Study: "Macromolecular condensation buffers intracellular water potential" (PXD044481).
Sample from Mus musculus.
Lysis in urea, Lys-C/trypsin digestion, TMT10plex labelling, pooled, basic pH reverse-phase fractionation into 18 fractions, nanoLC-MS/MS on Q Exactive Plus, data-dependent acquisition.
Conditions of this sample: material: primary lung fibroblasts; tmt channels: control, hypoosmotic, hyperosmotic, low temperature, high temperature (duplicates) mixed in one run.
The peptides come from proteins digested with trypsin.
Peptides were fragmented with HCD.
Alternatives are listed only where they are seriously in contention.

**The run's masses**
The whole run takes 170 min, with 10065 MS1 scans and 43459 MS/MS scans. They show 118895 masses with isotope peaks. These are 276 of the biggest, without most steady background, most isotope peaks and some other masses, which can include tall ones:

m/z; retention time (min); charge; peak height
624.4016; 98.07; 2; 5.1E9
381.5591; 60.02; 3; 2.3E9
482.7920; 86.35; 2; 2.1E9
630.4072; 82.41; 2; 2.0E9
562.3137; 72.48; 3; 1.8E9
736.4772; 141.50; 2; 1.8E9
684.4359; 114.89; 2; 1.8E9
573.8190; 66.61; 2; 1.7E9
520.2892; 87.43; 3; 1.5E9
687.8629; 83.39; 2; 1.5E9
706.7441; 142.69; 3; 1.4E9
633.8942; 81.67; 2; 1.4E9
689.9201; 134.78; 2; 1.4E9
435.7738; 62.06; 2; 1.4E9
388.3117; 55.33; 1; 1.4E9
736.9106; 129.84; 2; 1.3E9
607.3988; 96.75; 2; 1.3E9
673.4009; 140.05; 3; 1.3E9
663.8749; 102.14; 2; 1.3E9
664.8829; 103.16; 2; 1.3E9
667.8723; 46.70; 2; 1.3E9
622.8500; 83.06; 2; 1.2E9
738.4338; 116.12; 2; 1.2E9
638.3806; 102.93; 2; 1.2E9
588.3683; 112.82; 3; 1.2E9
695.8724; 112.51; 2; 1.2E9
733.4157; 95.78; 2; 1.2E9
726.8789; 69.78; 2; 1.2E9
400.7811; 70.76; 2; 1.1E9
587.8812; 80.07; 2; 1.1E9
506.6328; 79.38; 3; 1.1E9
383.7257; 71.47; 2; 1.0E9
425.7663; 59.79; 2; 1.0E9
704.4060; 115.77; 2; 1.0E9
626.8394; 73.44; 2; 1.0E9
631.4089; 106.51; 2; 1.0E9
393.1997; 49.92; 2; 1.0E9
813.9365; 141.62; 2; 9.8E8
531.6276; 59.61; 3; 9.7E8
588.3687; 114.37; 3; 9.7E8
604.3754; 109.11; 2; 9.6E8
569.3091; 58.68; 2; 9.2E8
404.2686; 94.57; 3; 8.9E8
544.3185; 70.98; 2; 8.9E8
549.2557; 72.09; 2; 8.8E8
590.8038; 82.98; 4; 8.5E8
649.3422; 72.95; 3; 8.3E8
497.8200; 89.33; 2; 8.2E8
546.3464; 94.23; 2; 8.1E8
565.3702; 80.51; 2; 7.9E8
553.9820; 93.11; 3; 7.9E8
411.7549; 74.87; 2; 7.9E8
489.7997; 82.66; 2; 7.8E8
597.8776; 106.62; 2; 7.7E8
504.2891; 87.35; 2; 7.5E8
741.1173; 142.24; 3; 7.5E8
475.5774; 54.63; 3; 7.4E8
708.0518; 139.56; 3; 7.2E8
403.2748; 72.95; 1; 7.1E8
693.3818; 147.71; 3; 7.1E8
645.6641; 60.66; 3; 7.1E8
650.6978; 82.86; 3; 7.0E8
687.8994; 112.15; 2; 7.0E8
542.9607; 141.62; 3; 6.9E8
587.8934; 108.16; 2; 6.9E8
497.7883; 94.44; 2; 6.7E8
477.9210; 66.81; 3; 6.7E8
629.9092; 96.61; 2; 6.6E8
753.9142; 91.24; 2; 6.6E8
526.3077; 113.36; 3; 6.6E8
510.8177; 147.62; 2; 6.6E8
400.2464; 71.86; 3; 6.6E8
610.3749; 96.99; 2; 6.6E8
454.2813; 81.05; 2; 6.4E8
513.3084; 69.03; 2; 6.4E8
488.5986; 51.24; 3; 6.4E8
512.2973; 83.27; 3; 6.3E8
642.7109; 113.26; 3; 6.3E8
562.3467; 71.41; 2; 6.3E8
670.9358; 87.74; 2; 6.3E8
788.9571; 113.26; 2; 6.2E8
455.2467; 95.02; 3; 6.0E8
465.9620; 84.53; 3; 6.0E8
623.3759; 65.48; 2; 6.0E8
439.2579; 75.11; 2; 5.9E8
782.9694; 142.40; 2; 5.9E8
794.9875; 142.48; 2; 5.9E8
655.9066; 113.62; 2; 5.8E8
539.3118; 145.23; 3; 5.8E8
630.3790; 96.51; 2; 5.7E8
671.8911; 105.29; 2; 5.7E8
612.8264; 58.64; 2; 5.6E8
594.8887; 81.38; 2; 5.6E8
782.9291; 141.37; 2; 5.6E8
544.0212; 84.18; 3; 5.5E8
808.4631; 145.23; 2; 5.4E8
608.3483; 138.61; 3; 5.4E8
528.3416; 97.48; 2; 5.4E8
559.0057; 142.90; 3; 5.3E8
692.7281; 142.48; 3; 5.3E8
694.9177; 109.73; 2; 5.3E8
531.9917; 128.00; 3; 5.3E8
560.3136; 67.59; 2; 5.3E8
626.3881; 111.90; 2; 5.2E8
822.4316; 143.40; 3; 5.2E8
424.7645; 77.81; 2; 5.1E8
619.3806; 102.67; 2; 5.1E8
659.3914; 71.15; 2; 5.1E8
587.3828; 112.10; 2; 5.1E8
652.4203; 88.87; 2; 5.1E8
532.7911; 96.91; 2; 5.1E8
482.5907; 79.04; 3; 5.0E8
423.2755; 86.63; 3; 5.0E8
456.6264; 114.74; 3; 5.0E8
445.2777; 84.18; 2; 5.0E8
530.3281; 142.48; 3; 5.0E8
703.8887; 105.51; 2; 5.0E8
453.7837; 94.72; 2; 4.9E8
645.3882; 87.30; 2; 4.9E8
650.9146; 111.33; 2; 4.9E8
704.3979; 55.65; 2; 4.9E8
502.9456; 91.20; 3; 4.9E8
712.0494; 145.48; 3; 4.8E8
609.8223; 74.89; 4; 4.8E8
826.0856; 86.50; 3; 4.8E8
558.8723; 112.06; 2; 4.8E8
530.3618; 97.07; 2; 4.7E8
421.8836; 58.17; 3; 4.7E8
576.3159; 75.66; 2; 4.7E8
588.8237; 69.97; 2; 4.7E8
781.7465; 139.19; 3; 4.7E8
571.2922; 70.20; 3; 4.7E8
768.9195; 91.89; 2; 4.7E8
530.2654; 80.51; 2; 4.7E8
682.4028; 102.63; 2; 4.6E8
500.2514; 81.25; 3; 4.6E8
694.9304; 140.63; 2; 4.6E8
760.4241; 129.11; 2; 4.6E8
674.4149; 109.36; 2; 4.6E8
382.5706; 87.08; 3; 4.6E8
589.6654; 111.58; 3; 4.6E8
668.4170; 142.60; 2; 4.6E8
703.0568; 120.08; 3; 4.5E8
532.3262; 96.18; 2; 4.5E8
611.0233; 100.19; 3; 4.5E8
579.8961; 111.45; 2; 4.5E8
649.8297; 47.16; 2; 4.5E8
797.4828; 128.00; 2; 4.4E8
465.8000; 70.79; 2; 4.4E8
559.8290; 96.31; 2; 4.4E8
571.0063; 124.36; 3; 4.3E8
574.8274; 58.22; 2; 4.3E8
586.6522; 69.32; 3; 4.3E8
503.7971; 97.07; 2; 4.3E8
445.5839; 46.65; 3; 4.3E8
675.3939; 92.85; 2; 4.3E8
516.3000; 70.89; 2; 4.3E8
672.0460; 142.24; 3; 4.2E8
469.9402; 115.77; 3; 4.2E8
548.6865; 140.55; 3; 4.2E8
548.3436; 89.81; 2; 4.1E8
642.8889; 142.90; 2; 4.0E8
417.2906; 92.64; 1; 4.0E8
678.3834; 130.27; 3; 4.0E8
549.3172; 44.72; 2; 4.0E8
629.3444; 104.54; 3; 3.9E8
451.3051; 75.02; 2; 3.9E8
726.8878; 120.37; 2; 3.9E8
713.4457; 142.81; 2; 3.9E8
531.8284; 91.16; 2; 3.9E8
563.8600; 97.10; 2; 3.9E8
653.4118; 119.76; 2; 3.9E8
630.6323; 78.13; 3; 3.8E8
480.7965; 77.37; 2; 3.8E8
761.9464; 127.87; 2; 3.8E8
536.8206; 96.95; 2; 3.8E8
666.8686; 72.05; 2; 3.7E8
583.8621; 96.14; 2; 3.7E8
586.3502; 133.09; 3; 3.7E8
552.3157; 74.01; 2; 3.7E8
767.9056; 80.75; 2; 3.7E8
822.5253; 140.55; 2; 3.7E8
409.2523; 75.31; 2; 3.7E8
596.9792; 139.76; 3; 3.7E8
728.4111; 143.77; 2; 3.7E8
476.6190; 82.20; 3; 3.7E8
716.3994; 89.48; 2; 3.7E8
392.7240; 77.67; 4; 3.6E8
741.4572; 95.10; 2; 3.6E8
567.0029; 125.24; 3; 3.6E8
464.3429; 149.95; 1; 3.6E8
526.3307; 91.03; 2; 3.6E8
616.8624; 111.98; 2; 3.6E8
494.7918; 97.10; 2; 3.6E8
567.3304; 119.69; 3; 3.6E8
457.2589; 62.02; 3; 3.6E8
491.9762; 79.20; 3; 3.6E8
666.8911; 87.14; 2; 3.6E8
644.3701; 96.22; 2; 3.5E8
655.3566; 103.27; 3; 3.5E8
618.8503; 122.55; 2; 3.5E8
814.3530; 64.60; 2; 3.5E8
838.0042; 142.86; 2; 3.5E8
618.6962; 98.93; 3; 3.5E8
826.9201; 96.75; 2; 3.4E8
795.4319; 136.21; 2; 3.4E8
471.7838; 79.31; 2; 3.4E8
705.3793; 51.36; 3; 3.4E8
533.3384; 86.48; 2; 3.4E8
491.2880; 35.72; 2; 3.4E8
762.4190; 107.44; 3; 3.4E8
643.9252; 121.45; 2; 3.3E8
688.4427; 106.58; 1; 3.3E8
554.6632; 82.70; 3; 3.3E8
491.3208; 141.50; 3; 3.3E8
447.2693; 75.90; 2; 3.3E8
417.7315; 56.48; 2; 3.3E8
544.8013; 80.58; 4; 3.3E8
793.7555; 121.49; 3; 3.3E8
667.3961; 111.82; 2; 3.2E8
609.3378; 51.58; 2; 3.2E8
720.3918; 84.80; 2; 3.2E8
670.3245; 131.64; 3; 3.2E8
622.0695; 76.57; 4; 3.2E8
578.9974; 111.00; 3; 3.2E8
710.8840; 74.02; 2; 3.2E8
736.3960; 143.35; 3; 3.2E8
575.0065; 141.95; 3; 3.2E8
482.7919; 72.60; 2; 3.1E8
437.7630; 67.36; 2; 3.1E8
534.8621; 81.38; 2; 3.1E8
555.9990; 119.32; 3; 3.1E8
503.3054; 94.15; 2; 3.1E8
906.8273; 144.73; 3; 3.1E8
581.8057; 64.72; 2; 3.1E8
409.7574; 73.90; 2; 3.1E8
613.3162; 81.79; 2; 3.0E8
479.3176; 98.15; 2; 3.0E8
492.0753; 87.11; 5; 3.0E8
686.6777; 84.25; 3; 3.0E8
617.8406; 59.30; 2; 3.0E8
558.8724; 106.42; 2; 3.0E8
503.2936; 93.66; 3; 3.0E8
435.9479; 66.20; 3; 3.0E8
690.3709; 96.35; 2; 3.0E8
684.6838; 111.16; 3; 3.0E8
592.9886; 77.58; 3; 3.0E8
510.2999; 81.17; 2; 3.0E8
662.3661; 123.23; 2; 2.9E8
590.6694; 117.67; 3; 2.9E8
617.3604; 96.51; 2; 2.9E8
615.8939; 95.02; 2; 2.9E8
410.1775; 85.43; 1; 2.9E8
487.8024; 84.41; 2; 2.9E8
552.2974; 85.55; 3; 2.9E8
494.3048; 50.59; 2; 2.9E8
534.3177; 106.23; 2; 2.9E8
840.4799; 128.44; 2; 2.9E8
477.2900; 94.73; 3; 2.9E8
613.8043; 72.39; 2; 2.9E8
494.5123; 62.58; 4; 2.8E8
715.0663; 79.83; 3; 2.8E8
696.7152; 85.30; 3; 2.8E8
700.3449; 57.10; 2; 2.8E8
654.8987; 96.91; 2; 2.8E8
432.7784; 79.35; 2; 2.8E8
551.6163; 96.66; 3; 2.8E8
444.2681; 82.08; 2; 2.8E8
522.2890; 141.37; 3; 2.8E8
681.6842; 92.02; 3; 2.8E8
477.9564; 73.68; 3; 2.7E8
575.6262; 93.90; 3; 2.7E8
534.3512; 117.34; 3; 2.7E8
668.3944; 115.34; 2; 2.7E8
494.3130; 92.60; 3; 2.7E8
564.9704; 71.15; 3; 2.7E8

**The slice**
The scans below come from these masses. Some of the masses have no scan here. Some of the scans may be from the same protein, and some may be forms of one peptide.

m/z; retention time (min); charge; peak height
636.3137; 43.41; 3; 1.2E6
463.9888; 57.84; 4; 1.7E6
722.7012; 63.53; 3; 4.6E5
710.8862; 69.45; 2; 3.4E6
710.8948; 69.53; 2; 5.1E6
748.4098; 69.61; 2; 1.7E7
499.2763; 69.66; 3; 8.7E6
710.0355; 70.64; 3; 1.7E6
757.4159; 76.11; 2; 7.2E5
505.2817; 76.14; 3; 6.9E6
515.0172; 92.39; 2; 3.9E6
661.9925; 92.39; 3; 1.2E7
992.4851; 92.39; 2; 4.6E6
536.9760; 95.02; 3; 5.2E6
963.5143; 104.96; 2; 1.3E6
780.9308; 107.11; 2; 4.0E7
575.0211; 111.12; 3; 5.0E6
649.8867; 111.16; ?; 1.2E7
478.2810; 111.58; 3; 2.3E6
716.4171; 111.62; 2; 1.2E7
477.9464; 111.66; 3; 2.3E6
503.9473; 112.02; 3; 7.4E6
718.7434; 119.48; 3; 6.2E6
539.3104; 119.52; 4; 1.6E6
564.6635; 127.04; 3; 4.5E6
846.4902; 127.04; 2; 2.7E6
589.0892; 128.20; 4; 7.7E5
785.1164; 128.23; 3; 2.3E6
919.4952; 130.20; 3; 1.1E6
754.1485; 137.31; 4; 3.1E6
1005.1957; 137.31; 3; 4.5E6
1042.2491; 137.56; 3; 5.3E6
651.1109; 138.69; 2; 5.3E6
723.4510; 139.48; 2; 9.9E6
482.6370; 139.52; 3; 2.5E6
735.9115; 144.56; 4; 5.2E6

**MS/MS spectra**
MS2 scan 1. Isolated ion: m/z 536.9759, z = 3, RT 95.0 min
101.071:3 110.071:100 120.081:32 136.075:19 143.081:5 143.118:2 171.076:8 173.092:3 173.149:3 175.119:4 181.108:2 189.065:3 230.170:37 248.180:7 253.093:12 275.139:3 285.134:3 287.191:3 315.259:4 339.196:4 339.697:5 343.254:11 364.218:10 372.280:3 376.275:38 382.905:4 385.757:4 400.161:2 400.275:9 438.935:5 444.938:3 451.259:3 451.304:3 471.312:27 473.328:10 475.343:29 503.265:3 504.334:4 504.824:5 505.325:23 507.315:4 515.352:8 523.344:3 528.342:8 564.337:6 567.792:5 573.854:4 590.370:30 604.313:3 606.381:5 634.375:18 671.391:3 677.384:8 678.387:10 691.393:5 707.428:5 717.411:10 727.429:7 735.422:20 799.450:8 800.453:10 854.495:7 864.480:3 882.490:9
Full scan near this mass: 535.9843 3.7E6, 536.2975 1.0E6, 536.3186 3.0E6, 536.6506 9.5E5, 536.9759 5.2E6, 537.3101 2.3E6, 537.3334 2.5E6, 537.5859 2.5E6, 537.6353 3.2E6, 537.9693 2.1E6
Fragment annotation: {"101.07": "immonium Q", "110.07": "immonium H", "120.08": "immonium F", "136.08": "immonium Y", "230.17": "intact tag", "253.09": "int HD", "285.13": "int FH", "315.26": "a1", "343.25": "b1", "364.22": "y4^2", "376.28": "y1", "400.16": "int FHD", "471.31": "b2", "475.34": "y2", "567.79": "b7^2", "590.37": "y3", "606.38": "a3", "634.38": "b3", "707.43": "a4", "717.41": "b4-18", "727.43": "y4", "735.42": "b4", "854.50": "a5", "864.48": "b5-18", "882.49": "b5"}
Matches:
* [TMT6plex]-LQYTFHDVK[TMT6plex]: very high
Protein: DNA (cytosine-5)-methyltransferase 1 (Dnmt1, P13864)

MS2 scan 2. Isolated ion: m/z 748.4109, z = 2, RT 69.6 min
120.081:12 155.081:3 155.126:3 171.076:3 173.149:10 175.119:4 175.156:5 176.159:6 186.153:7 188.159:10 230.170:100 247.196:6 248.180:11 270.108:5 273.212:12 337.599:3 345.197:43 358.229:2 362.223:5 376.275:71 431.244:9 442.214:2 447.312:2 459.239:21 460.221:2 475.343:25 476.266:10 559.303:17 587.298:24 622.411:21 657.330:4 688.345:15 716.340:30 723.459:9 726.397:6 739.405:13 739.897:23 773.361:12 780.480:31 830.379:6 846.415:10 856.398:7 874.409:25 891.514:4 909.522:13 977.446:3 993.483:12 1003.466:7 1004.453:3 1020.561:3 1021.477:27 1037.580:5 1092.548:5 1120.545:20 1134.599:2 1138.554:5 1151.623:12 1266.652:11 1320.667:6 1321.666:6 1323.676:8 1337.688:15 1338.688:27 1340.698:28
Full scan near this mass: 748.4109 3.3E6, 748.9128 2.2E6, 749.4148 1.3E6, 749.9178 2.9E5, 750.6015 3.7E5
Fragment annotation: {"120.08": "immonium F", "230.17": "intact tag", "345.20": "b1", "376.28": "y1", "431.24": "a2", "442.21": "b2-17", "459.24": "b2", "475.34": "y2", "559.30": "a3", "587.30": "b3", "622.41": "y3", "688.35": "a4", "716.34": "b4", "723.46": "y4", "739.41": "prec-18^2", "739.90": "prec-17^2", "773.36": "b5", "780.48": "y5", "846.42": "a6", "856.40": "b6-18", "874.41": "b6", "891.51": "y6-18", "909.52": "y6", "993.48": "a7", "1003.47": "b7-18", "1004.45": "b7-17", "1020.56": "y7-17", "1021.48": "b7", "1037.58": "y7", "1092.55": "a8", "1120.55": "b8", "1134.60": "y8-17", "1151.62": "y8"}
Matches:
* [TMT6plex]-DNQEGTFVK[TMT6plex]: very high
Protein: Bleomycin hydrolase (Blmh, Q8R016)

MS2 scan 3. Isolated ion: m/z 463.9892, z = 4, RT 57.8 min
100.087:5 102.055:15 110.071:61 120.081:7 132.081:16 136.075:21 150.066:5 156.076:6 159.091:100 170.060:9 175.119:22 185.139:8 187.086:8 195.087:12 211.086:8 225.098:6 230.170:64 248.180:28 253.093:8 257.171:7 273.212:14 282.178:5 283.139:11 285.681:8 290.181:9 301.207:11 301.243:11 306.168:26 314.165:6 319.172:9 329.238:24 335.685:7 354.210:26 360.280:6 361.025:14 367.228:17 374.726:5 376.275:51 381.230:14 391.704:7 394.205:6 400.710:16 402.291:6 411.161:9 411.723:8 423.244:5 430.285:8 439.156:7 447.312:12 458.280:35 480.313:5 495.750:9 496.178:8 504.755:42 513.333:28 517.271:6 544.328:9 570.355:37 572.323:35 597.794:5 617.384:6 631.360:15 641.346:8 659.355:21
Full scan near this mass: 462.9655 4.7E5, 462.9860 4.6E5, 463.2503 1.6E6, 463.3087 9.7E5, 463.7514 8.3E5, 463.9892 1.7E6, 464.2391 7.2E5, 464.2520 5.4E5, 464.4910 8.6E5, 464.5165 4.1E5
Fragment annotation: {"102.06": "immonium E", "110.07": "immonium H", "159.09": "immonium W", "195.09": "int HG", "225.10": "int DH-28", "230.17": "intact tag", "253.09": "int DH", "257.17": "y2^2", "285.68": "y3^2", "301.24": "a1", "329.24": "b1", "354.21": "y4^2", "376.28": "y1", "411.72": "y5^2", "430.29": "a2", "439.16": "int GEDH", "458.28": "b2", "495.75": "y7-18^2", "504.76": "y7^2", "513.33": "y2", "544.33": "a3", "570.36": "y3", "572.32": "b3", "597.79": "y8^2", "631.36": "a4", "641.35": "b4-18", "659.36": "b4"}
Matches:
* [TMT6plex]-VENSWGEDHGHK[TMT6plex]: very high
Protein: Bleomycin hydrolase (Blmh, Q8R016)

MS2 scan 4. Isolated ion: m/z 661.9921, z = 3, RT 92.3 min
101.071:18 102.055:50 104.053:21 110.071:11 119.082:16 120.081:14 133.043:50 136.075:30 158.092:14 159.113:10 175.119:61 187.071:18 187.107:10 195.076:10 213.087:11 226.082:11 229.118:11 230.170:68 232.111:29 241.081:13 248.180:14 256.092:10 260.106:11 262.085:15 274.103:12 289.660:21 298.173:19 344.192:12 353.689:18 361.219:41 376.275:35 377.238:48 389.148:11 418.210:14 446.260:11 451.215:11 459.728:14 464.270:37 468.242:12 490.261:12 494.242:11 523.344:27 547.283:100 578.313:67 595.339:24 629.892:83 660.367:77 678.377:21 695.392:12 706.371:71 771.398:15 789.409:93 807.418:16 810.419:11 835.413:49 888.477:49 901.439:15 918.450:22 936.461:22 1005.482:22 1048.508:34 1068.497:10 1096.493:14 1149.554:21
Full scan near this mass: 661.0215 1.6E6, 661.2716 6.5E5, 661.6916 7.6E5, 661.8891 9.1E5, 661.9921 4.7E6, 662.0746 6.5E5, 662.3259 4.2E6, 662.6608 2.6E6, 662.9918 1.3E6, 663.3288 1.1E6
Fragment annotation: {"101.07": "immonium Q", "102.06": "immonium E", "120.08": "immonium F", "133.04": "immonium C(cam)", "158.09": "y1-17", "159.11": "int SV-28", "175.12": "y1", "187.07": "int GE", "187.11": "int SV", "229.12": "int VE", "230.17": "intact tag", "232.11": "int C[Carbamidomethyl]V-28", "256.09": "int GES-18", "260.11": "int C[Carbamidomethyl]V", "262.09": "int TC[Carbamidomethyl]", "274.10": "int GES", "344.19": "y3-17", "361.22": "y3", "377.24": "b1", "389.15": "int C[Carbamidomethyl]VE", "446.26": "b2-18", "464.27": "b2", "490.26": "y4", "547.28": "y5", "578.31": "b3", "660.37": "y6", "678.38": "a4", "706.37": "b4", "771.40": "y7-18", "789.41": "y7", "807.42": "a5", "835.41": "b5", "888.48": "y8", "918.45": "b6-18", "936.46": "b6", "1048.51": "y9", "1068.50": "a7", "1096.49": "b7", "1149.55": "y10"}
Matches:
* [TMT6plex]-FSNQETC[Carbamidomethyl]VEIGESVR: very high
Protein: Ribose-phosphate pyrophosphokinase 1 (Prps1, Q9D7G0)

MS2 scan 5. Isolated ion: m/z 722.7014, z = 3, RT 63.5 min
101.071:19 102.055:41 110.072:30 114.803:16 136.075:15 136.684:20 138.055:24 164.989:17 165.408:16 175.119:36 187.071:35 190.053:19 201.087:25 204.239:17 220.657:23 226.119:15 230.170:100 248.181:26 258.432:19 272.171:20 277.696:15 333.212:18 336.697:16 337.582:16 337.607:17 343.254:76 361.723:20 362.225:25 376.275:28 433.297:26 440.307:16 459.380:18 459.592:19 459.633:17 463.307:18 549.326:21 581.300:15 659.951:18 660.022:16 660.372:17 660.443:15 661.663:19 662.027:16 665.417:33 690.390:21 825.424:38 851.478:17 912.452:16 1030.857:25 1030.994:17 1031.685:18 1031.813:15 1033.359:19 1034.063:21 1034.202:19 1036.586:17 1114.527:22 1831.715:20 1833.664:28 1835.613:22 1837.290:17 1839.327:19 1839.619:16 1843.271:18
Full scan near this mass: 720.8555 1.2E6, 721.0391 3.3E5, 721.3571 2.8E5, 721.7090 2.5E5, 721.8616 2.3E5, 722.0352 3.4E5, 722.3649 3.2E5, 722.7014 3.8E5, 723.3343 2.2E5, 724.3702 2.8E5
Fragment annotation: {"101.07": "immonium Q", "102.06": "immonium E", "175.12": "y1", "230.17": "intact tag", "272.17": "y2", "343.25": "b1", "440.31": "b2", "665.42": "b4", "825.42": "y8", "851.48": "b6", "912.45": "y9"}
Matches:
* [TMT6plex]-LPPQGEAEGGSSPSGPNTPR picked at isotope +2: high
Protein: Ankyrin repeat domain-containing protein SOWAHC (Sowahc, Q8C0J6)

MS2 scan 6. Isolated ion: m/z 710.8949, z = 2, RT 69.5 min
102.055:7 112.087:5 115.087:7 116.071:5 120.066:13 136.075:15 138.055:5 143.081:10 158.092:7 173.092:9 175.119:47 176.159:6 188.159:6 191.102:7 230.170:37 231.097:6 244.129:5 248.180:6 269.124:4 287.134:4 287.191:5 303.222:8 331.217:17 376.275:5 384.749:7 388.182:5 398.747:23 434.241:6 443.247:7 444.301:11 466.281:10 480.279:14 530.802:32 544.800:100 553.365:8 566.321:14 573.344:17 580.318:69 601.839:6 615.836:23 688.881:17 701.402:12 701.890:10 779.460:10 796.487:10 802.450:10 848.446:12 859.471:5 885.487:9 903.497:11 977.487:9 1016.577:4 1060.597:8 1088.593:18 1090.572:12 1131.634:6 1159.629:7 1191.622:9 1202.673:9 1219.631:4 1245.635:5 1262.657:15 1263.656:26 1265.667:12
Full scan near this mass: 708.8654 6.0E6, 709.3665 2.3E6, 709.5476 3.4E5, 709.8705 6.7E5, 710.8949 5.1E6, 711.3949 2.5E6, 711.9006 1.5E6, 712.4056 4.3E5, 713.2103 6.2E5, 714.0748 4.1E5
Fragment annotation: {"102.06": "immonium E", "112.09": "immonium R-17", "158.09": "y1-17", "175.12": "y1", "230.17": "intact tag", "287.13": "y2-17", "303.22": "a1", "331.22": "b1", "388.18": "y3-17", "444.30": "b2", "573.34": "b3", "701.40": "b4", "701.89": "prec-18^2", "802.45": "b5", "848.45": "y7", "885.49": "b6-18", "903.50": "b6", "977.49": "y8", "1016.58": "b7", "1090.57": "y9"}
Matches:
* [TMT6plex]-TLEQTTLTER: very high
Protein: Zinc finger protein basonuclin-1 (Bnc1, O35914)

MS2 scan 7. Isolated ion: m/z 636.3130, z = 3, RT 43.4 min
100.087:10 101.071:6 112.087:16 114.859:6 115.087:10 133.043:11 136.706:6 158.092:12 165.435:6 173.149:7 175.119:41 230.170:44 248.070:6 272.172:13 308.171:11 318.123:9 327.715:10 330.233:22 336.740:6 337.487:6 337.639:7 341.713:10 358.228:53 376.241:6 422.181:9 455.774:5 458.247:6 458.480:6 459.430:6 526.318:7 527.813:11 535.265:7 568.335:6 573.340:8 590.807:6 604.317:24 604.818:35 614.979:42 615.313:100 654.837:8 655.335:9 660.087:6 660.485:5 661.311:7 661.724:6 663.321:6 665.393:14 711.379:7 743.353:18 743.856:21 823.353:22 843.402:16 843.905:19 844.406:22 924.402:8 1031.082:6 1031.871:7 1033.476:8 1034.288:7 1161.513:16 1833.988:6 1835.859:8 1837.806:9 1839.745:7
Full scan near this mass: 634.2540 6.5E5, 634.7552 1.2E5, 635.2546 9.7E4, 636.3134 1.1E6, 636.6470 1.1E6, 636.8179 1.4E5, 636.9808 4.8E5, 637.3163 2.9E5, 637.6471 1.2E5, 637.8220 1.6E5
Fragment annotation: {"101.07": "immonium Q", "112.09": "immonium R-17", "133.04": "immonium C(cam)", "158.09": "y1-17", "175.12": "y1", "230.17": "intact tag", "318.12": "y2-17", "330.23": "a1", "341.71": "b4^2", "358.23": "b1", "422.18": "y3", "526.32": "b3", "535.27": "y4", "614.98": "prec-64^3", "663.32": "y5", "665.39": "b4-17", "823.35": "y6", "924.40": "y7", "1161.51": "y10-64"}
Matches:
* [TMT6plex]-QPARPGM[Oxidation]TC[Carbamidomethyl]QLSC[Carbamidomethyl]R: very high
Protein: Sushi, von Willebrand factor type A, EGF and pentraxin domain-containing protein 1 (Svep1, A2AVA0)

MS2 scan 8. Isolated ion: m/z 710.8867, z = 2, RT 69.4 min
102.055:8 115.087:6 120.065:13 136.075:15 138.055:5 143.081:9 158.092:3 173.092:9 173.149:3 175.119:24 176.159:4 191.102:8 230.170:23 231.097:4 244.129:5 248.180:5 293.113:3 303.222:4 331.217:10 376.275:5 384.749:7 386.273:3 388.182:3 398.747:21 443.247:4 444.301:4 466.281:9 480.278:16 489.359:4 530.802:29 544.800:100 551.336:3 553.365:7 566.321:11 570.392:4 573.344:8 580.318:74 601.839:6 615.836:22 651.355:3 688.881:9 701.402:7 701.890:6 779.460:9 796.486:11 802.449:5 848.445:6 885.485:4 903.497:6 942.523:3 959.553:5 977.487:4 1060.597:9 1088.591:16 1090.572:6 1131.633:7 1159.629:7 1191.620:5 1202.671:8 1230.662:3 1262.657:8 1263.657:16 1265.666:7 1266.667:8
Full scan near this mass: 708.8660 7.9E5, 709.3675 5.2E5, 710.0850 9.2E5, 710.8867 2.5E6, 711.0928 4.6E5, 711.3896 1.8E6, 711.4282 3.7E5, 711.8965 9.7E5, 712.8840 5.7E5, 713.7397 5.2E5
Same precursor as scan 6 and at about the same time. The peaks in common include scan 6's b3, b4, b5, b6, y1, y7, y8 and y9.
Fragment annotation: {"102.06": "immonium E", "158.09": "y1-17", "175.12": "y1", "230.17": "intact tag", "303.22": "a1", "331.22": "b1", "388.18": "y3-17", "444.30": "b2", "573.34": "b3", "701.40": "b4", "701.89": "prec-18^2", "802.45": "b5", "848.45": "y7", "885.49": "b6-18", "903.50": "b6", "977.49": "y8", "1090.57": "y9"}
Matches:
* [TMT6plex]-TLEQTTLTER: high
Protein: Zinc finger protein basonuclin-1 (Bnc1, O35914)

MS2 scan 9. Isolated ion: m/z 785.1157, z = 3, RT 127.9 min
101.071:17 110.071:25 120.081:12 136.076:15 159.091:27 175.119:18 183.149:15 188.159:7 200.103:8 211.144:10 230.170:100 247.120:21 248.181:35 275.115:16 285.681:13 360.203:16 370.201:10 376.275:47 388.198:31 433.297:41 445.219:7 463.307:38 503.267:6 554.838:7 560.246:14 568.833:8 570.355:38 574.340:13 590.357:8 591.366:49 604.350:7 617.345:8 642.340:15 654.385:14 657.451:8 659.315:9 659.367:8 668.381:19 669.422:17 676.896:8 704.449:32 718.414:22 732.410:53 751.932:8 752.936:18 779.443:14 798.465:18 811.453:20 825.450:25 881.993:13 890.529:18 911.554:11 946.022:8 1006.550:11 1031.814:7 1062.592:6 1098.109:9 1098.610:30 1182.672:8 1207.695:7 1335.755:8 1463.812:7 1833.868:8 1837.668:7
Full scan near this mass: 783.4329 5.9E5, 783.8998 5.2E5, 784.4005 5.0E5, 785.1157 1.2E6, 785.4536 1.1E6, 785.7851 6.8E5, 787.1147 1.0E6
Fragment annotation: {"101.07": "immonium Q", "159.09": "immonium W", "230.17": "intact tag", "370.20": "b5-17^2", "376.28": "y1", "463.31": "y2", "503.27": "b3", "568.83": "b9^2", "574.34": "y3-17", "591.37": "y3", "604.35": "b10^2", "642.34": "b4-17", "659.37": "b4", "668.38": "b11^2", "704.45": "y4", "732.41": "b12^2", "779.44": "prec-17^3", "825.45": "b13^2", "881.99": "b14^2", "890.53": "y5", "946.02": "b15^2", "1006.55": "b8-17", "1207.70": "b10", "1335.76": "b11", "1463.81": "b12"}
Matches:
* [TMT6plex]-GSERPPIGIAQQWIQSK[TMT6plex]: very high
Protein: Receptor-interacting serine/threonine-protein kinase 2 (Ripk2, P58801)

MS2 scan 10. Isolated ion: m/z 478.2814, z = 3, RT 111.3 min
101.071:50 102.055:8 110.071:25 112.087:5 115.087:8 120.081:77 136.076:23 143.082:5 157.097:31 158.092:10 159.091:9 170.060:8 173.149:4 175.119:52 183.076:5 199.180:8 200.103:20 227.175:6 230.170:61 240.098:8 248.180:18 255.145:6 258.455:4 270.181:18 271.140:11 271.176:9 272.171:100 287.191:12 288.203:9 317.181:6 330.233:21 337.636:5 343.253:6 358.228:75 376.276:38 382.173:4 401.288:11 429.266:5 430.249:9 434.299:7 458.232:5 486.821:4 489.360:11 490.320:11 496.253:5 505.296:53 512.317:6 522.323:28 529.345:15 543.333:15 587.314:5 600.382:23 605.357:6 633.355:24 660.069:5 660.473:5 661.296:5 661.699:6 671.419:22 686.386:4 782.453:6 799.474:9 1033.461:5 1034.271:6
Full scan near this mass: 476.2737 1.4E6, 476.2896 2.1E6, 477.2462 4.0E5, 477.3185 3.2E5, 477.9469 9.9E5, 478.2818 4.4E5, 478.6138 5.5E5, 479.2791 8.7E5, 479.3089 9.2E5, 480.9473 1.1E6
Fragment annotation: {"101.07": "immonium Q", "112.09": "immonium R-17", "115.09": "int AA-28", "120.08": "immonium F", "143.08": "int AA", "158.09": "y1-17", "175.12": "y1", "199.18": "int IL-28", "200.10": "int QA", "227.18": "int IL", "230.17": "intact tag", "271.14": "int QAA", "271.18": "y2-17", "287.19": "b1", "288.20": "y2", "330.23": "a2", "358.23": "b2", "401.29": "y3", "505.30": "b3", "512.32": "y4-17", "529.35": "y4", "600.38": "y5", "605.36": "a4", "633.36": "b4", "671.42": "y6", "782.45": "y7-17", "799.47": "y7"}
Matches:
* [TMT6plex]-GAFQQAAQILR picked at isotope +1: very high
Protein: Sushi, von Willebrand factor type A, EGF and pentraxin domain-containing protein 1 (Svep1, A2AVA0)

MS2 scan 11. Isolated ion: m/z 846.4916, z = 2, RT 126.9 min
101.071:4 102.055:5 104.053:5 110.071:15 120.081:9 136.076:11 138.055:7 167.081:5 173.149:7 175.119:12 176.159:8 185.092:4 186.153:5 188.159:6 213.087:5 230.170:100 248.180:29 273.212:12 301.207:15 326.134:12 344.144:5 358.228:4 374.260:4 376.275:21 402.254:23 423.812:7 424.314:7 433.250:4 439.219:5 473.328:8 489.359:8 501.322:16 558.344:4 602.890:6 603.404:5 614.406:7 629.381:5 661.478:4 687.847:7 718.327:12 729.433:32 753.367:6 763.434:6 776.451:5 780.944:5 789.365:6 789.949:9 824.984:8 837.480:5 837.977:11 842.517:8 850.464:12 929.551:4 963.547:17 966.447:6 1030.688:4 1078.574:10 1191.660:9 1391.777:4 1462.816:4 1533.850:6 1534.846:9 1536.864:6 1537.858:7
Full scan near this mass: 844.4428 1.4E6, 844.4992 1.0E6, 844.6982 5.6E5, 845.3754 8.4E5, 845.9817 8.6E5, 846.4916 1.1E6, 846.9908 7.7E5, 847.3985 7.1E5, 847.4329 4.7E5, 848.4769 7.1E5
Fragment annotation: {"230.17": "intact tag", "273.21": "a1", "301.21": "b1", "374.26": "a2", "402.25": "b2", "473.33": "a3", "489.36": "y2", "501.32": "b3", "603.40": "y3", "614.41": "b4", "729.43": "b5", "763.43": "y4", "780.94": "b10^2", "837.48": "prec-18^2", "837.98": "prec-17^2", "842.52": "b6", "850.46": "y5", "929.55": "b7", "963.55": "y6", "1078.57": "y7", "1191.66": "y8", "1391.78": "y10"}
Matches:
* [TMT6plex]-ATVLDLSC[Carbamidomethyl]NK[TMT6plex]L: very high
Protein: Leucine-rich repeat-containing protein 59 (Lrrc59, Q922Q8)

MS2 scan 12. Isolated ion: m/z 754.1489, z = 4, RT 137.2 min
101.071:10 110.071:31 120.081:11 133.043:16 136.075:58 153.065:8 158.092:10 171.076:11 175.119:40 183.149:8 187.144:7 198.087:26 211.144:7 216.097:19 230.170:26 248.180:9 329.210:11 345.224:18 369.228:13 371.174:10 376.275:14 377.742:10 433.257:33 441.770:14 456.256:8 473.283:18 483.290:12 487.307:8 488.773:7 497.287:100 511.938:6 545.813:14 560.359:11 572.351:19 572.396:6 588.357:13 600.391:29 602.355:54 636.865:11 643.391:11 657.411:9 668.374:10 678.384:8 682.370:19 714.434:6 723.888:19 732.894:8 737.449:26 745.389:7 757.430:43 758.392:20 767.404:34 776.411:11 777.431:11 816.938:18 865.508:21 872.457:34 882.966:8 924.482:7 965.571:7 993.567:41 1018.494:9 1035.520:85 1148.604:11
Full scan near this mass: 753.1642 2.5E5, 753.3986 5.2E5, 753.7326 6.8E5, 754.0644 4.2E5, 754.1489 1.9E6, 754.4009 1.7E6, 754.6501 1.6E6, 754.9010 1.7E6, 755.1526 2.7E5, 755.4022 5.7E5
Fragment annotation: {"101.07": "immonium Q", "110.07": "immonium H", "133.04": "immonium C(cam)", "136.08": "immonium Y", "158.09": "y1-17", "175.12": "y1", "183.15": "int PL-28", "198.09": "int NT-18", "211.14": "int PL", "216.10": "int NT", "230.17": "intact tag", "345.22": "y3", "369.23": "b5^2", "371.17": "int PLC[Carbamidomethyl]", "433.26": "b6^2", "456.26": "y4-17", "473.28": "y4", "487.31": "b3", "488.77": "b7-17^2", "497.29": "b7^2", "545.81": "b8^2", "572.35": "y5", "572.40": "a4", "600.39": "b4", "602.36": "b9^2", "643.39": "y6", "682.37": "b10^2", "723.89": "b11-18^2", "732.89": "b11^2", "737.45": "b5", "757.43": "y7", "767.40": "b12-18^2", "776.41": "b12^2", "816.94": "b13-18^2", "865.51": "b6", "872.46": "y8", "882.97": "b14^2", "924.48": "b15-18^2", "965.57": "a7", "993.57": "b7", "1018.49": "y9-17", "1035.52": "y9", "1148.60": "y10"}
Matches:
* [TMT6plex]-VTGLHQQPLC[Carbamidomethyl]TSVNTIYDNAVQGLR: very high
Protein: Leucine-rich repeat-containing protein 59 (Lrrc59, Q922Q8)

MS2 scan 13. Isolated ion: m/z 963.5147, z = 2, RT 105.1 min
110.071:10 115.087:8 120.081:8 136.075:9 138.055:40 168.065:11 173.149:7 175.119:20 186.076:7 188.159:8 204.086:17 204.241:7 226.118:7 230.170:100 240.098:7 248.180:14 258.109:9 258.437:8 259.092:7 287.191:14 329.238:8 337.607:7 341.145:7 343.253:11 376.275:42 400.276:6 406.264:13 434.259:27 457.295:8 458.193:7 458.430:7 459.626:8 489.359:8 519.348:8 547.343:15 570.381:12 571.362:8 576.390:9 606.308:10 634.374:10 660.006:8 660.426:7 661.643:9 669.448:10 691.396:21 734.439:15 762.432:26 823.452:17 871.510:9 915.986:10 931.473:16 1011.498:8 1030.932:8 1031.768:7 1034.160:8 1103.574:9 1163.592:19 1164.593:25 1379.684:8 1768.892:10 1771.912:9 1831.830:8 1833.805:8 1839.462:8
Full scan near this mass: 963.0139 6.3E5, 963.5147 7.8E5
Fragment annotation: {"120.08": "immonium F", "226.12": "int GAP", "230.17": "intact tag", "287.19": "b1", "341.15": "int PQD", "376.28": "y1", "406.26": "a2", "434.26": "b2", "489.36": "y2", "519.35": "a3", "547.34": "b3", "576.39": "y3", "634.37": "b4", "691.40": "b5", "734.44": "a6", "762.43": "b6", "823.45": "y5", "1163.59": "y8", "1164.59": "y8 iso1"}
Matches:
* [TMT6plex]-GFLSGAPQDC[Carbamidomethyl]SSLK[TMT6plex] picked at isotope +1: very high
Protein: Receptor-interacting serine/threonine-protein kinase 2 (Ripk2, P58801)

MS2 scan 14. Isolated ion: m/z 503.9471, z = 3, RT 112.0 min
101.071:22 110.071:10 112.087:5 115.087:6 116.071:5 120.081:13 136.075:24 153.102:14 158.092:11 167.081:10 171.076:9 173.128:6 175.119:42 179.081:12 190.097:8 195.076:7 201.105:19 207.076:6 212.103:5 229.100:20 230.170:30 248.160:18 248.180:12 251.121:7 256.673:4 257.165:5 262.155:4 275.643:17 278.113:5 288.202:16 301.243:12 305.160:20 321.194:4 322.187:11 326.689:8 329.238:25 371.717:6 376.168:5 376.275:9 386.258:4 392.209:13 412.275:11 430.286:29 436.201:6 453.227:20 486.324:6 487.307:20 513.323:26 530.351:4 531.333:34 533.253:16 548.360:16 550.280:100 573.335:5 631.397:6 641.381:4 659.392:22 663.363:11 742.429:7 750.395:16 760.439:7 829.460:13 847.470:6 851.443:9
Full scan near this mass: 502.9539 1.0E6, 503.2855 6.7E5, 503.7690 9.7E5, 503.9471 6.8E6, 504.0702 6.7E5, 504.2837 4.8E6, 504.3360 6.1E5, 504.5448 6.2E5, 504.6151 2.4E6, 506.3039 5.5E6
Fragment annotation: {"101.07": "immonium Q", "112.09": "immonium R-17", "120.08": "immonium F", "158.09": "y1-17", "175.12": "y1", "201.11": "int PM-28", "229.10": "int PM", "230.17": "intact tag", "275.64": "y4^2", "301.24": "a1", "305.16": "y2-17", "322.19": "y2", "329.24": "b1", "376.17": "int PMF", "412.28": "b2-18", "430.29": "b2", "436.20": "y3-17", "453.23": "y3", "513.32": "b3-18", "531.33": "b3", "533.25": "y4-17", "550.28": "y4", "631.40": "a4", "641.38": "b4-18", "659.39": "b4", "663.36": "y5", "742.43": "b5-18", "750.40": "y6", "760.44": "b5", "829.46": "b6-18", "847.47": "b6", "851.44": "y7"}
Matches:
* [TMT6plex]-VTTQTSLPMFR: very high
Protein: Sorting nexin-1 (Snx1, Q9WV80)

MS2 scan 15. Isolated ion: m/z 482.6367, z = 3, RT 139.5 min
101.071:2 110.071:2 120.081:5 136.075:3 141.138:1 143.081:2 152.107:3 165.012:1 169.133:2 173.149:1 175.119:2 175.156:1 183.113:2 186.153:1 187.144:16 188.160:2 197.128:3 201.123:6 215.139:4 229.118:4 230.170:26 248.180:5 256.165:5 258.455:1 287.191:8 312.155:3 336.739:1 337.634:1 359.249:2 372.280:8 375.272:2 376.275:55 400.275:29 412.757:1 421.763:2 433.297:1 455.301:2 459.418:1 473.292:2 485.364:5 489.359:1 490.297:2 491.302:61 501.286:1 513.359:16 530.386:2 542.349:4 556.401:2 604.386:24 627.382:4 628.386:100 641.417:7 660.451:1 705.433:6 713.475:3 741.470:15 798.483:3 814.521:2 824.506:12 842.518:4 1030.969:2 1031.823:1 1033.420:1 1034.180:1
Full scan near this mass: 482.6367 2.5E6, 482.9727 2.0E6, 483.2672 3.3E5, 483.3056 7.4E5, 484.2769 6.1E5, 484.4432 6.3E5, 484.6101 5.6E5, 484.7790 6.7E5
Fragment annotation: {"187.14": "int LT-28", "197.13": "int LT-18", "201.12": "int ID-28", "215.14": "int LT", "229.12": "int ID", "230.17": "intact tag", "287.19": "b1", "359.25": "y1-17", "372.28": "a2", "376.28": "y1", "400.28": "b2", "473.29": "y2-18", "485.36": "a3", "491.30": "y2", "513.36": "b3", "604.39": "y3", "628.39": "b4", "705.43": "y4", "713.48": "a5", "741.47": "b5", "814.52": "a6", "824.51": "b6-18", "842.52": "b6"}
Matches:
* [TMT6plex]-GLIDLTLDK[TMT6plex]: very high
Protein: Interferon-related developmental regulator 1 (Ifrd1, P19182)

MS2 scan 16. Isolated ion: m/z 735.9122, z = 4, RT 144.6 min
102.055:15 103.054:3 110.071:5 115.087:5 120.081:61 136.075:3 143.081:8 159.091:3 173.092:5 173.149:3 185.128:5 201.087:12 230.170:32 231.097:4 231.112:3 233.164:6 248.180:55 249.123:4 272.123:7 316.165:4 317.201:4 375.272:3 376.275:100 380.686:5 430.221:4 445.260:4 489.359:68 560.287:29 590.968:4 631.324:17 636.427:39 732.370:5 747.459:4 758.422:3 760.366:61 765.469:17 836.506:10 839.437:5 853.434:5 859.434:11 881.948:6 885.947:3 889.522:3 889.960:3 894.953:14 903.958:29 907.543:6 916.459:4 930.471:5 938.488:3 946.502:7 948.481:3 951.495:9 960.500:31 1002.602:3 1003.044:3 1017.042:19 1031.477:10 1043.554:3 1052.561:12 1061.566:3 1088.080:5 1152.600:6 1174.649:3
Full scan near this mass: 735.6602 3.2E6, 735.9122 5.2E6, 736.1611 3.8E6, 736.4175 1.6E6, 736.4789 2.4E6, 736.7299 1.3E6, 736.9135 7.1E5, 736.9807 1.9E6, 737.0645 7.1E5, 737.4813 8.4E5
Fragment annotation: {"102.06": "immonium E", "115.09": "int AA-28", "120.08": "immonium F", "143.08": "int AA", "173.09": "int AE-28", "185.13": "int LA", "201.09": "int AE", "230.17": "intact tag", "272.12": "int VGD", "317.20": "b1", "376.28": "y1", "489.36": "y2", "636.43": "y3", "747.46": "y4-18", "765.47": "y4", "836.51": "y5", "907.54": "y6"}
Matches:
* [TMT6plex]-SK[TMT6plex]DAEVGDGTTSVTLLAAEFLK[TMT6plex] picked at isotope +1: high

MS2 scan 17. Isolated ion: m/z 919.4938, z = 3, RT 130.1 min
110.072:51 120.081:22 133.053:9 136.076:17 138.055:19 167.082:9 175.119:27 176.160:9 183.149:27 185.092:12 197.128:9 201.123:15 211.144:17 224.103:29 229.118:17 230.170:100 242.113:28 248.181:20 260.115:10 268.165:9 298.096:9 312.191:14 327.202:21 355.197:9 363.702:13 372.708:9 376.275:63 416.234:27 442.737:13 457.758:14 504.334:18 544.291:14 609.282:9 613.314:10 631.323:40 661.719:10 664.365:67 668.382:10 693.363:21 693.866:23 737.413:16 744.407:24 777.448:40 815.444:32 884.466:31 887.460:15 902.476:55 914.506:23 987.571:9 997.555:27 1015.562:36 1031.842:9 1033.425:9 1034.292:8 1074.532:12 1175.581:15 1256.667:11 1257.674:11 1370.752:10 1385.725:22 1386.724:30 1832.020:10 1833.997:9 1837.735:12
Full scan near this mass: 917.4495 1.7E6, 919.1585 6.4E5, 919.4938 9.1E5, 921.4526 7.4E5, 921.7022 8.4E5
Fragment annotation: {"110.07": "immonium H", "167.08": "int PS-18", "183.15": "int LP-28", "185.09": "int PS", "201.12": "int SL", "211.14": "int LP", "224.10": "int PSG-18", "230.17": "intact tag", "242.11": "int PSG", "268.17": "int GLP", "298.10": "int C[Carbamidomethyl]H", "312.19": "int PIT", "355.20": "int LPSG", "376.28": "y1", "416.23": "b2", "457.76": "y5^2", "504.33": "y2", "544.29": "b3", "609.28": "int PITC[Carbamidomethyl]H", "613.31": "b4-18", "631.32": "b4", "664.37": "y3", "693.36": "y9^2", "693.87": "y9^2 iso1", "744.41": "b5", "777.45": "y4", "815.44": "b6", "884.47": "b7-18", "902.48": "b7", "914.51": "y5", "987.57": "a8", "997.56": "b8-18", "1015.56": "b8", "1074.53": "y6", "1175.58": "y7", "1256.67": "b11", "1257.67": "b11 iso1", "1385.73": "y9", "1386.72": "y9 iso1"}
Matches:
* [TMT6plex]-ADQSLASLPSGLPITC[Carbamidomethyl]HLC[Carbamidomethyl]QK[TMT6plex] picked at isotope +2: very high
Protein: Zinc finger protein basonuclin-1 (Bnc1, O35914)

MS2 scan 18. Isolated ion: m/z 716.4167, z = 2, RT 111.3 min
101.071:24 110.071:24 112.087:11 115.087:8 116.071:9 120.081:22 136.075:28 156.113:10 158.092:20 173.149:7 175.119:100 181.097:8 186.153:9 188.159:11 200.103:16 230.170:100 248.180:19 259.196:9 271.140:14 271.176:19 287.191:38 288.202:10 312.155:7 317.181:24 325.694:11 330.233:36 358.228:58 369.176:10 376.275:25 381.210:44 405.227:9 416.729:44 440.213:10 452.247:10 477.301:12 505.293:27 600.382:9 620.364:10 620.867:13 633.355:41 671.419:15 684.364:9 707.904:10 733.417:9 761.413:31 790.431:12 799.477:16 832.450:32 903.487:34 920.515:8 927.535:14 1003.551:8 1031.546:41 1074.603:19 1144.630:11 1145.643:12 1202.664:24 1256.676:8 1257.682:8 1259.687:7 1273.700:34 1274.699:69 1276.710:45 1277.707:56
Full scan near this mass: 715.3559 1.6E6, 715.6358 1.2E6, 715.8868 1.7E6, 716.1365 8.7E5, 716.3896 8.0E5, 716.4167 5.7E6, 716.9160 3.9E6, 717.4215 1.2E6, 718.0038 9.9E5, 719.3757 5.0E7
Fragment annotation: {"101.07": "immonium Q", "112.09": "immonium R-17", "120.08": "immonium F", "158.09": "y1-17", "175.12": "y1", "200.10": "int QA", "230.17": "intact tag", "259.20": "a1", "271.14": "int QAA", "271.18": "y2-17", "287.19": "b1", "288.20": "y2", "330.23": "a2", "358.23": "b2", "477.30": "a3", "505.29": "b3", "600.38": "y5", "633.36": "b4", "671.42": "y6", "707.90": "prec-17^2", "733.42": "a5", "761.41": "b5", "799.48": "y7", "832.45": "b6", "903.49": "b7", "927.54": "y8", "1003.55": "a8", "1031.55": "b8", "1074.60": "y9", "1144.63": "b9", "1145.64": "y10"}
Matches:
* [TMT6plex]-GAFQQAAQILR: very high
Protein: Sushi, von Willebrand factor type A, EGF and pentraxin domain-containing protein 1 (Svep1, A2AVA0)

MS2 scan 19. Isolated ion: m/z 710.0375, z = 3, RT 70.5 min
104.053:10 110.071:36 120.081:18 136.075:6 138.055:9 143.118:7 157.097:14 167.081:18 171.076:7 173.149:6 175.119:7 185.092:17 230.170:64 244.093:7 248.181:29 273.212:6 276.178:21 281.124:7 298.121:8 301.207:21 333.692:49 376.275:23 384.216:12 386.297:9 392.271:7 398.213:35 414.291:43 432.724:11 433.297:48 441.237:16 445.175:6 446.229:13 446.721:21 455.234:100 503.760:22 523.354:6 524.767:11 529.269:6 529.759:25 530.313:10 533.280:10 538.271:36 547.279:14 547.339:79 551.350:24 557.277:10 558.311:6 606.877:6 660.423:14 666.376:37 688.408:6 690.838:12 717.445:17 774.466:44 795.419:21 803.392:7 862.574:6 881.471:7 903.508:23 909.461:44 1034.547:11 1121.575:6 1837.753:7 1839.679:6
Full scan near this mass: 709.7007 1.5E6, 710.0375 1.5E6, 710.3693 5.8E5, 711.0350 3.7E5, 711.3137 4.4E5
Fragment annotation: {"104.05": "immonium M", "110.07": "immonium H", "157.10": "int PS-28", "167.08": "int PS-18", "185.09": "int PS", "230.17": "intact tag", "244.09": "int EN", "273.21": "a1", "276.18": "b3^2", "301.21": "b1", "333.69": "b4^2", "376.28": "y1", "386.30": "a2", "398.21": "b5^2", "414.29": "b2", "433.30": "y2", "445.18": "int PSME", "446.23": "b6-18^2", "446.72": "b6-17^2", "455.23": "b6^2", "503.76": "b7^2", "523.35": "a3", "530.31": "y3-17", "538.27": "b8-18^2", "547.28": "b8^2", "547.34": "y3", "551.35": "b3", "660.42": "y4", "666.38": "b4", "717.45": "y5", "774.47": "y6", "795.42": "b5", "881.47": "a6", "903.51": "y7", "909.46": "b6", "1034.55": "y8", "1121.58": "y9"}
Matches:
* [TMT6plex]-AIHDENPSMEGGINGK[TMT6plex] picked at isotope +1: very high
Protein: DNA (cytosine-5)-methyltransferase 1 (Dnmt1, P13864)

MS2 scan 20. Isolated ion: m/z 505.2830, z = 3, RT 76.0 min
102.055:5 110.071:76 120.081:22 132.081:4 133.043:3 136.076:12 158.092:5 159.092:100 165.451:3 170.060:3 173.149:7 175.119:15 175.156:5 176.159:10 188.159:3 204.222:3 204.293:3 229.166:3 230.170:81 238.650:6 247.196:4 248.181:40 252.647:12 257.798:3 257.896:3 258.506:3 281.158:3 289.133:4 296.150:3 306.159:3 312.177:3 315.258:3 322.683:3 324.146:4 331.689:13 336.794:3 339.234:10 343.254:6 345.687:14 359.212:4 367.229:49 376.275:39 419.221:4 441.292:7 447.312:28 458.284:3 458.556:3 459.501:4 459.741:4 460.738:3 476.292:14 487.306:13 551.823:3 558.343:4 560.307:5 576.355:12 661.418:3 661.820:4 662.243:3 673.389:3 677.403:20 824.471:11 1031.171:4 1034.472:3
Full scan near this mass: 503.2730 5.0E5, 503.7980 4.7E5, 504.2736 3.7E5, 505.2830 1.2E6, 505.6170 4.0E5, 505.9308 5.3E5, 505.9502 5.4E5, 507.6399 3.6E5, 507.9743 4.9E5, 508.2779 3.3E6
Fragment annotation: {"102.06": "immonium E", "110.07": "immonium H", "120.08": "immonium F", "159.09": "immonium W", "230.17": "intact tag", "252.65": "b2^2", "296.15": "int HW-28", "324.15": "int HW", "339.23": "a1", "345.69": "b3^2", "367.23": "b1", "376.28": "y1", "419.22": "b4^2", "447.31": "y2", "460.74": "b5-18^2", "476.29": "a2", "558.34": "y3-18", "576.36": "y3", "677.40": "y4", "824.47": "y5"}
Matches:
* [TMT6plex]-HHWFTEAK[TMT6plex]: very high
Protein: Inactive tyrosine-protein kinase PEAK1 (Peak1, Q69Z38)

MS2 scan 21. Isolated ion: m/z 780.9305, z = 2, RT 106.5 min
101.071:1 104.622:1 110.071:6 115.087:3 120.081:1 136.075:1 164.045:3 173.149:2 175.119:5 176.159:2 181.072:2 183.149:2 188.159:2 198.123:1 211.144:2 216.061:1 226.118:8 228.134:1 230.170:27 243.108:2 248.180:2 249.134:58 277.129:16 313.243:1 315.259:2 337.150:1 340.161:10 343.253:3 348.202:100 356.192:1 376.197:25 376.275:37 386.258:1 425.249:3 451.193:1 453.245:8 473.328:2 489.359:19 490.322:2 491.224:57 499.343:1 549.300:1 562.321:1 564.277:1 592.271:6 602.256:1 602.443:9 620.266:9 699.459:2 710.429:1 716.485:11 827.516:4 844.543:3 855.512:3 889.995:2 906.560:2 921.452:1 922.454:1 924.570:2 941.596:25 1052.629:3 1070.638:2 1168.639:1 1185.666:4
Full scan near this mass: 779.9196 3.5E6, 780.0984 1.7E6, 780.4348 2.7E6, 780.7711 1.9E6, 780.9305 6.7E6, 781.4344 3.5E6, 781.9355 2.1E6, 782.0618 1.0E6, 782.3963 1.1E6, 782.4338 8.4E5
Fragment annotation: nothing assigned
Matches: unknown

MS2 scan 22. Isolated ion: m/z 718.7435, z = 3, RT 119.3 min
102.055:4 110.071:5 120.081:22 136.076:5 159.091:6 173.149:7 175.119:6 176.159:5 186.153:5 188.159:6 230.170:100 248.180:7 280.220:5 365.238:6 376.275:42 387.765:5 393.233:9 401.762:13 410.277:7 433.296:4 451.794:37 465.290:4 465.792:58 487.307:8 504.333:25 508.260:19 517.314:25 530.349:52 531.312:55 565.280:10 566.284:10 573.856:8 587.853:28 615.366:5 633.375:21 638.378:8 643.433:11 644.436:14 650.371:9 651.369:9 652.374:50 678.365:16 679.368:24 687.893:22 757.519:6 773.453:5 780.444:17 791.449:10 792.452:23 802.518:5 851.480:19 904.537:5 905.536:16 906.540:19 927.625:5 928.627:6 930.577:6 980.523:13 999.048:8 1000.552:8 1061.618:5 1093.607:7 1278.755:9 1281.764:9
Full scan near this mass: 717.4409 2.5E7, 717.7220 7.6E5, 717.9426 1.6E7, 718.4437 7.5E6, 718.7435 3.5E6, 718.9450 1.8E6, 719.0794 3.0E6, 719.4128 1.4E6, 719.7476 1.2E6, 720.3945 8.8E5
Fragment annotation: {"102.06": "immonium E", "120.08": "immonium F", "230.17": "intact tag", "376.28": "y1", "401.76": "b3^2", "465.79": "b4^2", "487.31": "y2-17", "504.33": "y2", "531.31": "b5^2", "587.85": "b6^2", "615.37": "y3-18", "633.38": "y3", "652.37": "b7^2", "687.89": "b8^2", "780.44": "y4", "802.52": "b3", "851.48": "y5", "930.58": "b4", "980.52": "y6", "1061.62": "b5", "1093.61": "y7"}
Matches:
* [TMT6plex]-K[TMT6plex]TNQMLEAFEQK[TMT6plex]: very high
Protein: N-acetylneuraminate lyase (Npl, Q9DCJ9)
Another precursor seems to contribute: [TMT6plex]-YDGIILPGK[TMT6plex], 2+, precursor 717.44. Ions: y2 433.30, b2 508.26, y3 530.35, b3 565.28, y4 643.43, b4 678.37, b5 791.45, b6 904.54

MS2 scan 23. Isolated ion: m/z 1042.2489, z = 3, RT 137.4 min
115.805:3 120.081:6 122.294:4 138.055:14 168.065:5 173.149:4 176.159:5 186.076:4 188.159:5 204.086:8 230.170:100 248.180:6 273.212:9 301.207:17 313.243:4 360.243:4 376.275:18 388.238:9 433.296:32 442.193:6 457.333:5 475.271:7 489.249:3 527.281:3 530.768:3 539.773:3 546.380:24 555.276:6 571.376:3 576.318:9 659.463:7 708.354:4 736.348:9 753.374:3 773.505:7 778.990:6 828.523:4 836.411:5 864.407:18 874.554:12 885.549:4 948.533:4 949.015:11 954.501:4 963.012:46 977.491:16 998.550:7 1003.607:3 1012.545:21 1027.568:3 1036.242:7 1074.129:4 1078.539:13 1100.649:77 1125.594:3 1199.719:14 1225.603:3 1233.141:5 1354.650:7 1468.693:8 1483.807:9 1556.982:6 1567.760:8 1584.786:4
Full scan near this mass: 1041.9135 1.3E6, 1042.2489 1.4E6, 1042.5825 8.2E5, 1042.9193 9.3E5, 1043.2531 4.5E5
Fragment annotation: {"120.08": "immonium F", "230.17": "intact tag", "273.21": "a1", "301.21": "b1", "360.24": "a2", "376.28": "y1", "388.24": "b2", "433.30": "y2", "442.19": "int PETN", "457.33": "int VK[TMT6plex]", "475.27": "b3", "546.38": "y3", "555.28": "int PETNI", "571.38": "int NVK[TMT6plex]", "576.32": "b4", "659.46": "y4", "708.35": "a5", "736.35": "b5", "773.51": "y5", "778.99": "y10^2", "828.52": "y11^2", "836.41": "a6", "864.41": "b6", "874.55": "y6", "885.55": "y12^2", "954.50": "b13-17^2", "963.01": "b13^2", "977.49": "b7", "1012.55": "b14^2", "1036.24": "prec-17^3", "1074.13": "y15^2", "1078.54": "b8", "1100.65": "y8", "1125.59": "b16^2", "1199.72": "y9", "1225.60": "b9", "1233.14": "b18^2", "1354.65": "b10", "1468.69": "b11", "1556.98": "y10", "1567.76": "b12"}
Matches:
* [TMT6plex]-ASSTC[Carbamidomethyl]QLTFENVK[TMT6plex]VPETNILGK[TMT6plex] picked at isotope +1: very high
Protein: Short/branched chain specific acyl-CoA dehydrogenase, mitochondrial (Acadsb, Q9DBL1)

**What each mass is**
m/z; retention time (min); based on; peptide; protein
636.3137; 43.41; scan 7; [TMT6plex]-QPARPGM[Oxidation]TC[Carbamidomethyl]QLSC[Carbamidomethyl]R; Svep1
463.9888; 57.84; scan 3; [TMT6plex]-VENSWGEDHGHK[TMT6plex]; Blmh
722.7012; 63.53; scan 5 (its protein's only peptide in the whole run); [TMT6plex]-LPPQGEAEGGSSPSGPNTPR picked at isotope +2; Sowahc (rests on one peptide)
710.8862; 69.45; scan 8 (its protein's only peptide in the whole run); [TMT6plex]-TLEQTTLTER; Bnc1 (rests on one peptide)
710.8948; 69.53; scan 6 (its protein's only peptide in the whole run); [TMT6plex]-TLEQTTLTER; Bnc1 (rests on one peptide)
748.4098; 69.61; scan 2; [TMT6plex]-DNQEGTFVK[TMT6plex]; Blmh
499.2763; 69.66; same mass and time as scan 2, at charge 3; [TMT6plex]-DNQEGTFVK[TMT6plex]; Blmh
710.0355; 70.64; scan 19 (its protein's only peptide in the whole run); [TMT6plex]-AIHDENPSMEGGINGK[TMT6plex] picked at isotope +1; Dnmt1 (rests on one peptide)
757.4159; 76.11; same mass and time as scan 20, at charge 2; [TMT6plex]-HHWFTEAK[TMT6plex]; Peak1
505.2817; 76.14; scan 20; [TMT6plex]-HHWFTEAK[TMT6plex]; Peak1
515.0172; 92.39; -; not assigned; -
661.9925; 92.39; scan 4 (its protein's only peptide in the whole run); [TMT6plex]-FSNQETC[Carbamidomethyl]VEIGESVR; Prps1 (rests on one peptide)
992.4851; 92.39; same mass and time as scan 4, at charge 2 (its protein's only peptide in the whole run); [TMT6plex]-FSNQETC[Carbamidomethyl]VEIGESVR; Prps1 (rests on one peptide)
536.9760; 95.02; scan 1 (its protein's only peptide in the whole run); [TMT6plex]-LQYTFHDVK[TMT6plex]; Dnmt1 (rests on one peptide)
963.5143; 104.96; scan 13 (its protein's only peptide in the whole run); [TMT6plex]-GFLSGAPQDC[Carbamidomethyl]SSLK[TMT6plex] picked at isotope +1; Ripk2 (rests on one peptide)
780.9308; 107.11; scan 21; not assigned; -
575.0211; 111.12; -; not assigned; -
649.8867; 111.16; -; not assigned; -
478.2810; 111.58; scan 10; [TMT6plex]-GAFQQAAQILR picked at isotope +1; Svep1
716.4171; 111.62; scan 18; [TMT6plex]-GAFQQAAQILR; Svep1
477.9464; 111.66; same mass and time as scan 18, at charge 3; [TMT6plex]-GAFQQAAQILR; Svep1
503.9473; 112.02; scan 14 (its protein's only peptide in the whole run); [TMT6plex]-VTTQTSLPMFR; Snx1 (rests on one peptide)
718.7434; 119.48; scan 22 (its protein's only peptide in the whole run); [TMT6plex]-K[TMT6plex]TNQMLEAFEQK[TMT6plex]; Npl (rests on one peptide)
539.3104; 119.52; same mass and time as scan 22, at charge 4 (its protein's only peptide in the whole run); [TMT6plex]-K[TMT6plex]TNQMLEAFEQK[TMT6plex]; Npl (rests on one peptide)
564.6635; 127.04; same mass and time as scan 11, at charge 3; [TMT6plex]-ATVLDLSC[Carbamidomethyl]NK[TMT6plex]L; Lrrc59
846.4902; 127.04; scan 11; [TMT6plex]-ATVLDLSC[Carbamidomethyl]NK[TMT6plex]L; Lrrc59
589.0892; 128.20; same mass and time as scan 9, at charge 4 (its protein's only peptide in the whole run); [TMT6plex]-GSERPPIGIAQQWIQSK[TMT6plex]; Ripk2 (rests on one peptide)
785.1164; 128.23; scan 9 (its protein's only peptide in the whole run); [TMT6plex]-GSERPPIGIAQQWIQSK[TMT6plex]; Ripk2 (rests on one peptide)
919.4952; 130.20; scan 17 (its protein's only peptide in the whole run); [TMT6plex]-ADQSLASLPSGLPITC[Carbamidomethyl]HLC[Carbamidomethyl]QK[TMT6plex] picked at isotope +2; Bnc1 (rests on one peptide)
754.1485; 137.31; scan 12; [TMT6plex]-VTGLHQQPLC[Carbamidomethyl]TSVNTIYDNAVQGLR; Lrrc59
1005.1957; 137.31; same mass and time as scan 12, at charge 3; [TMT6plex]-VTGLHQQPLC[Carbamidomethyl]TSVNTIYDNAVQGLR; Lrrc59
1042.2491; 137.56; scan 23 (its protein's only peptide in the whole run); [TMT6plex]-ASSTC[Carbamidomethyl]QLTFENVK[TMT6plex]VPETNILGK[TMT6plex] picked at isotope +1; Acadsb (rests on one peptide)
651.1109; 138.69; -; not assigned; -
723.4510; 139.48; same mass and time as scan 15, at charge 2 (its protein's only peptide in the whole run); [TMT6plex]-GLIDLTLDK[TMT6plex]; Ifrd1 (rests on one peptide)
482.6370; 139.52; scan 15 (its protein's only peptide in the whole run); [TMT6plex]-GLIDLTLDK[TMT6plex]; Ifrd1 (rests on one peptide)
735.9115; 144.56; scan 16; [TMT6plex]-SK[TMT6plex]DAEVGDGTTSVTLLAAEFLK[TMT6plex] picked at isotope +1; -

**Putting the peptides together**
- Scans 1 and 19: 2 peptides of DNA (cytosine-5)-methyltransferase 1 (Dnmt1, P13864). These scans cover residues 447-462 and 1458-1466 of its 1620 residues.
- Scans 2 and 3: 2 peptides of Bleomycin hydrolase (Blmh, Q8R016). These scans cover residues 383-391 and 394-405 of its 455 residues.
- Scans 6, 8 and 17: 2 peptides of Zinc finger protein basonuclin-1 (Bnc1, O35914). These scans cover residues 591-600 and 882-902 of its 961 residues.
- Scans 7, 10 and 18: 2 peptides of Sushi, von Willebrand factor type A, EGF and pentraxin domain-containing protein 1 (Svep1, A2AVA0). These scans cover residues 172-182 and 518-531 of its 3567 residues.
- Scans 9 and 13: 2 peptides of Receptor-interacting serine/threonine-protein kinase 2 (Ripk2, P58801). These scans cover residues 370-383 and 426-442 of its 539 residues.
- Scans 11 and 12: 2 peptides of Leucine-rich repeat-containing protein 59 (Lrrc59, Q922Q8). These scans cover residues 41-51 and 268-292 of its 307 residues.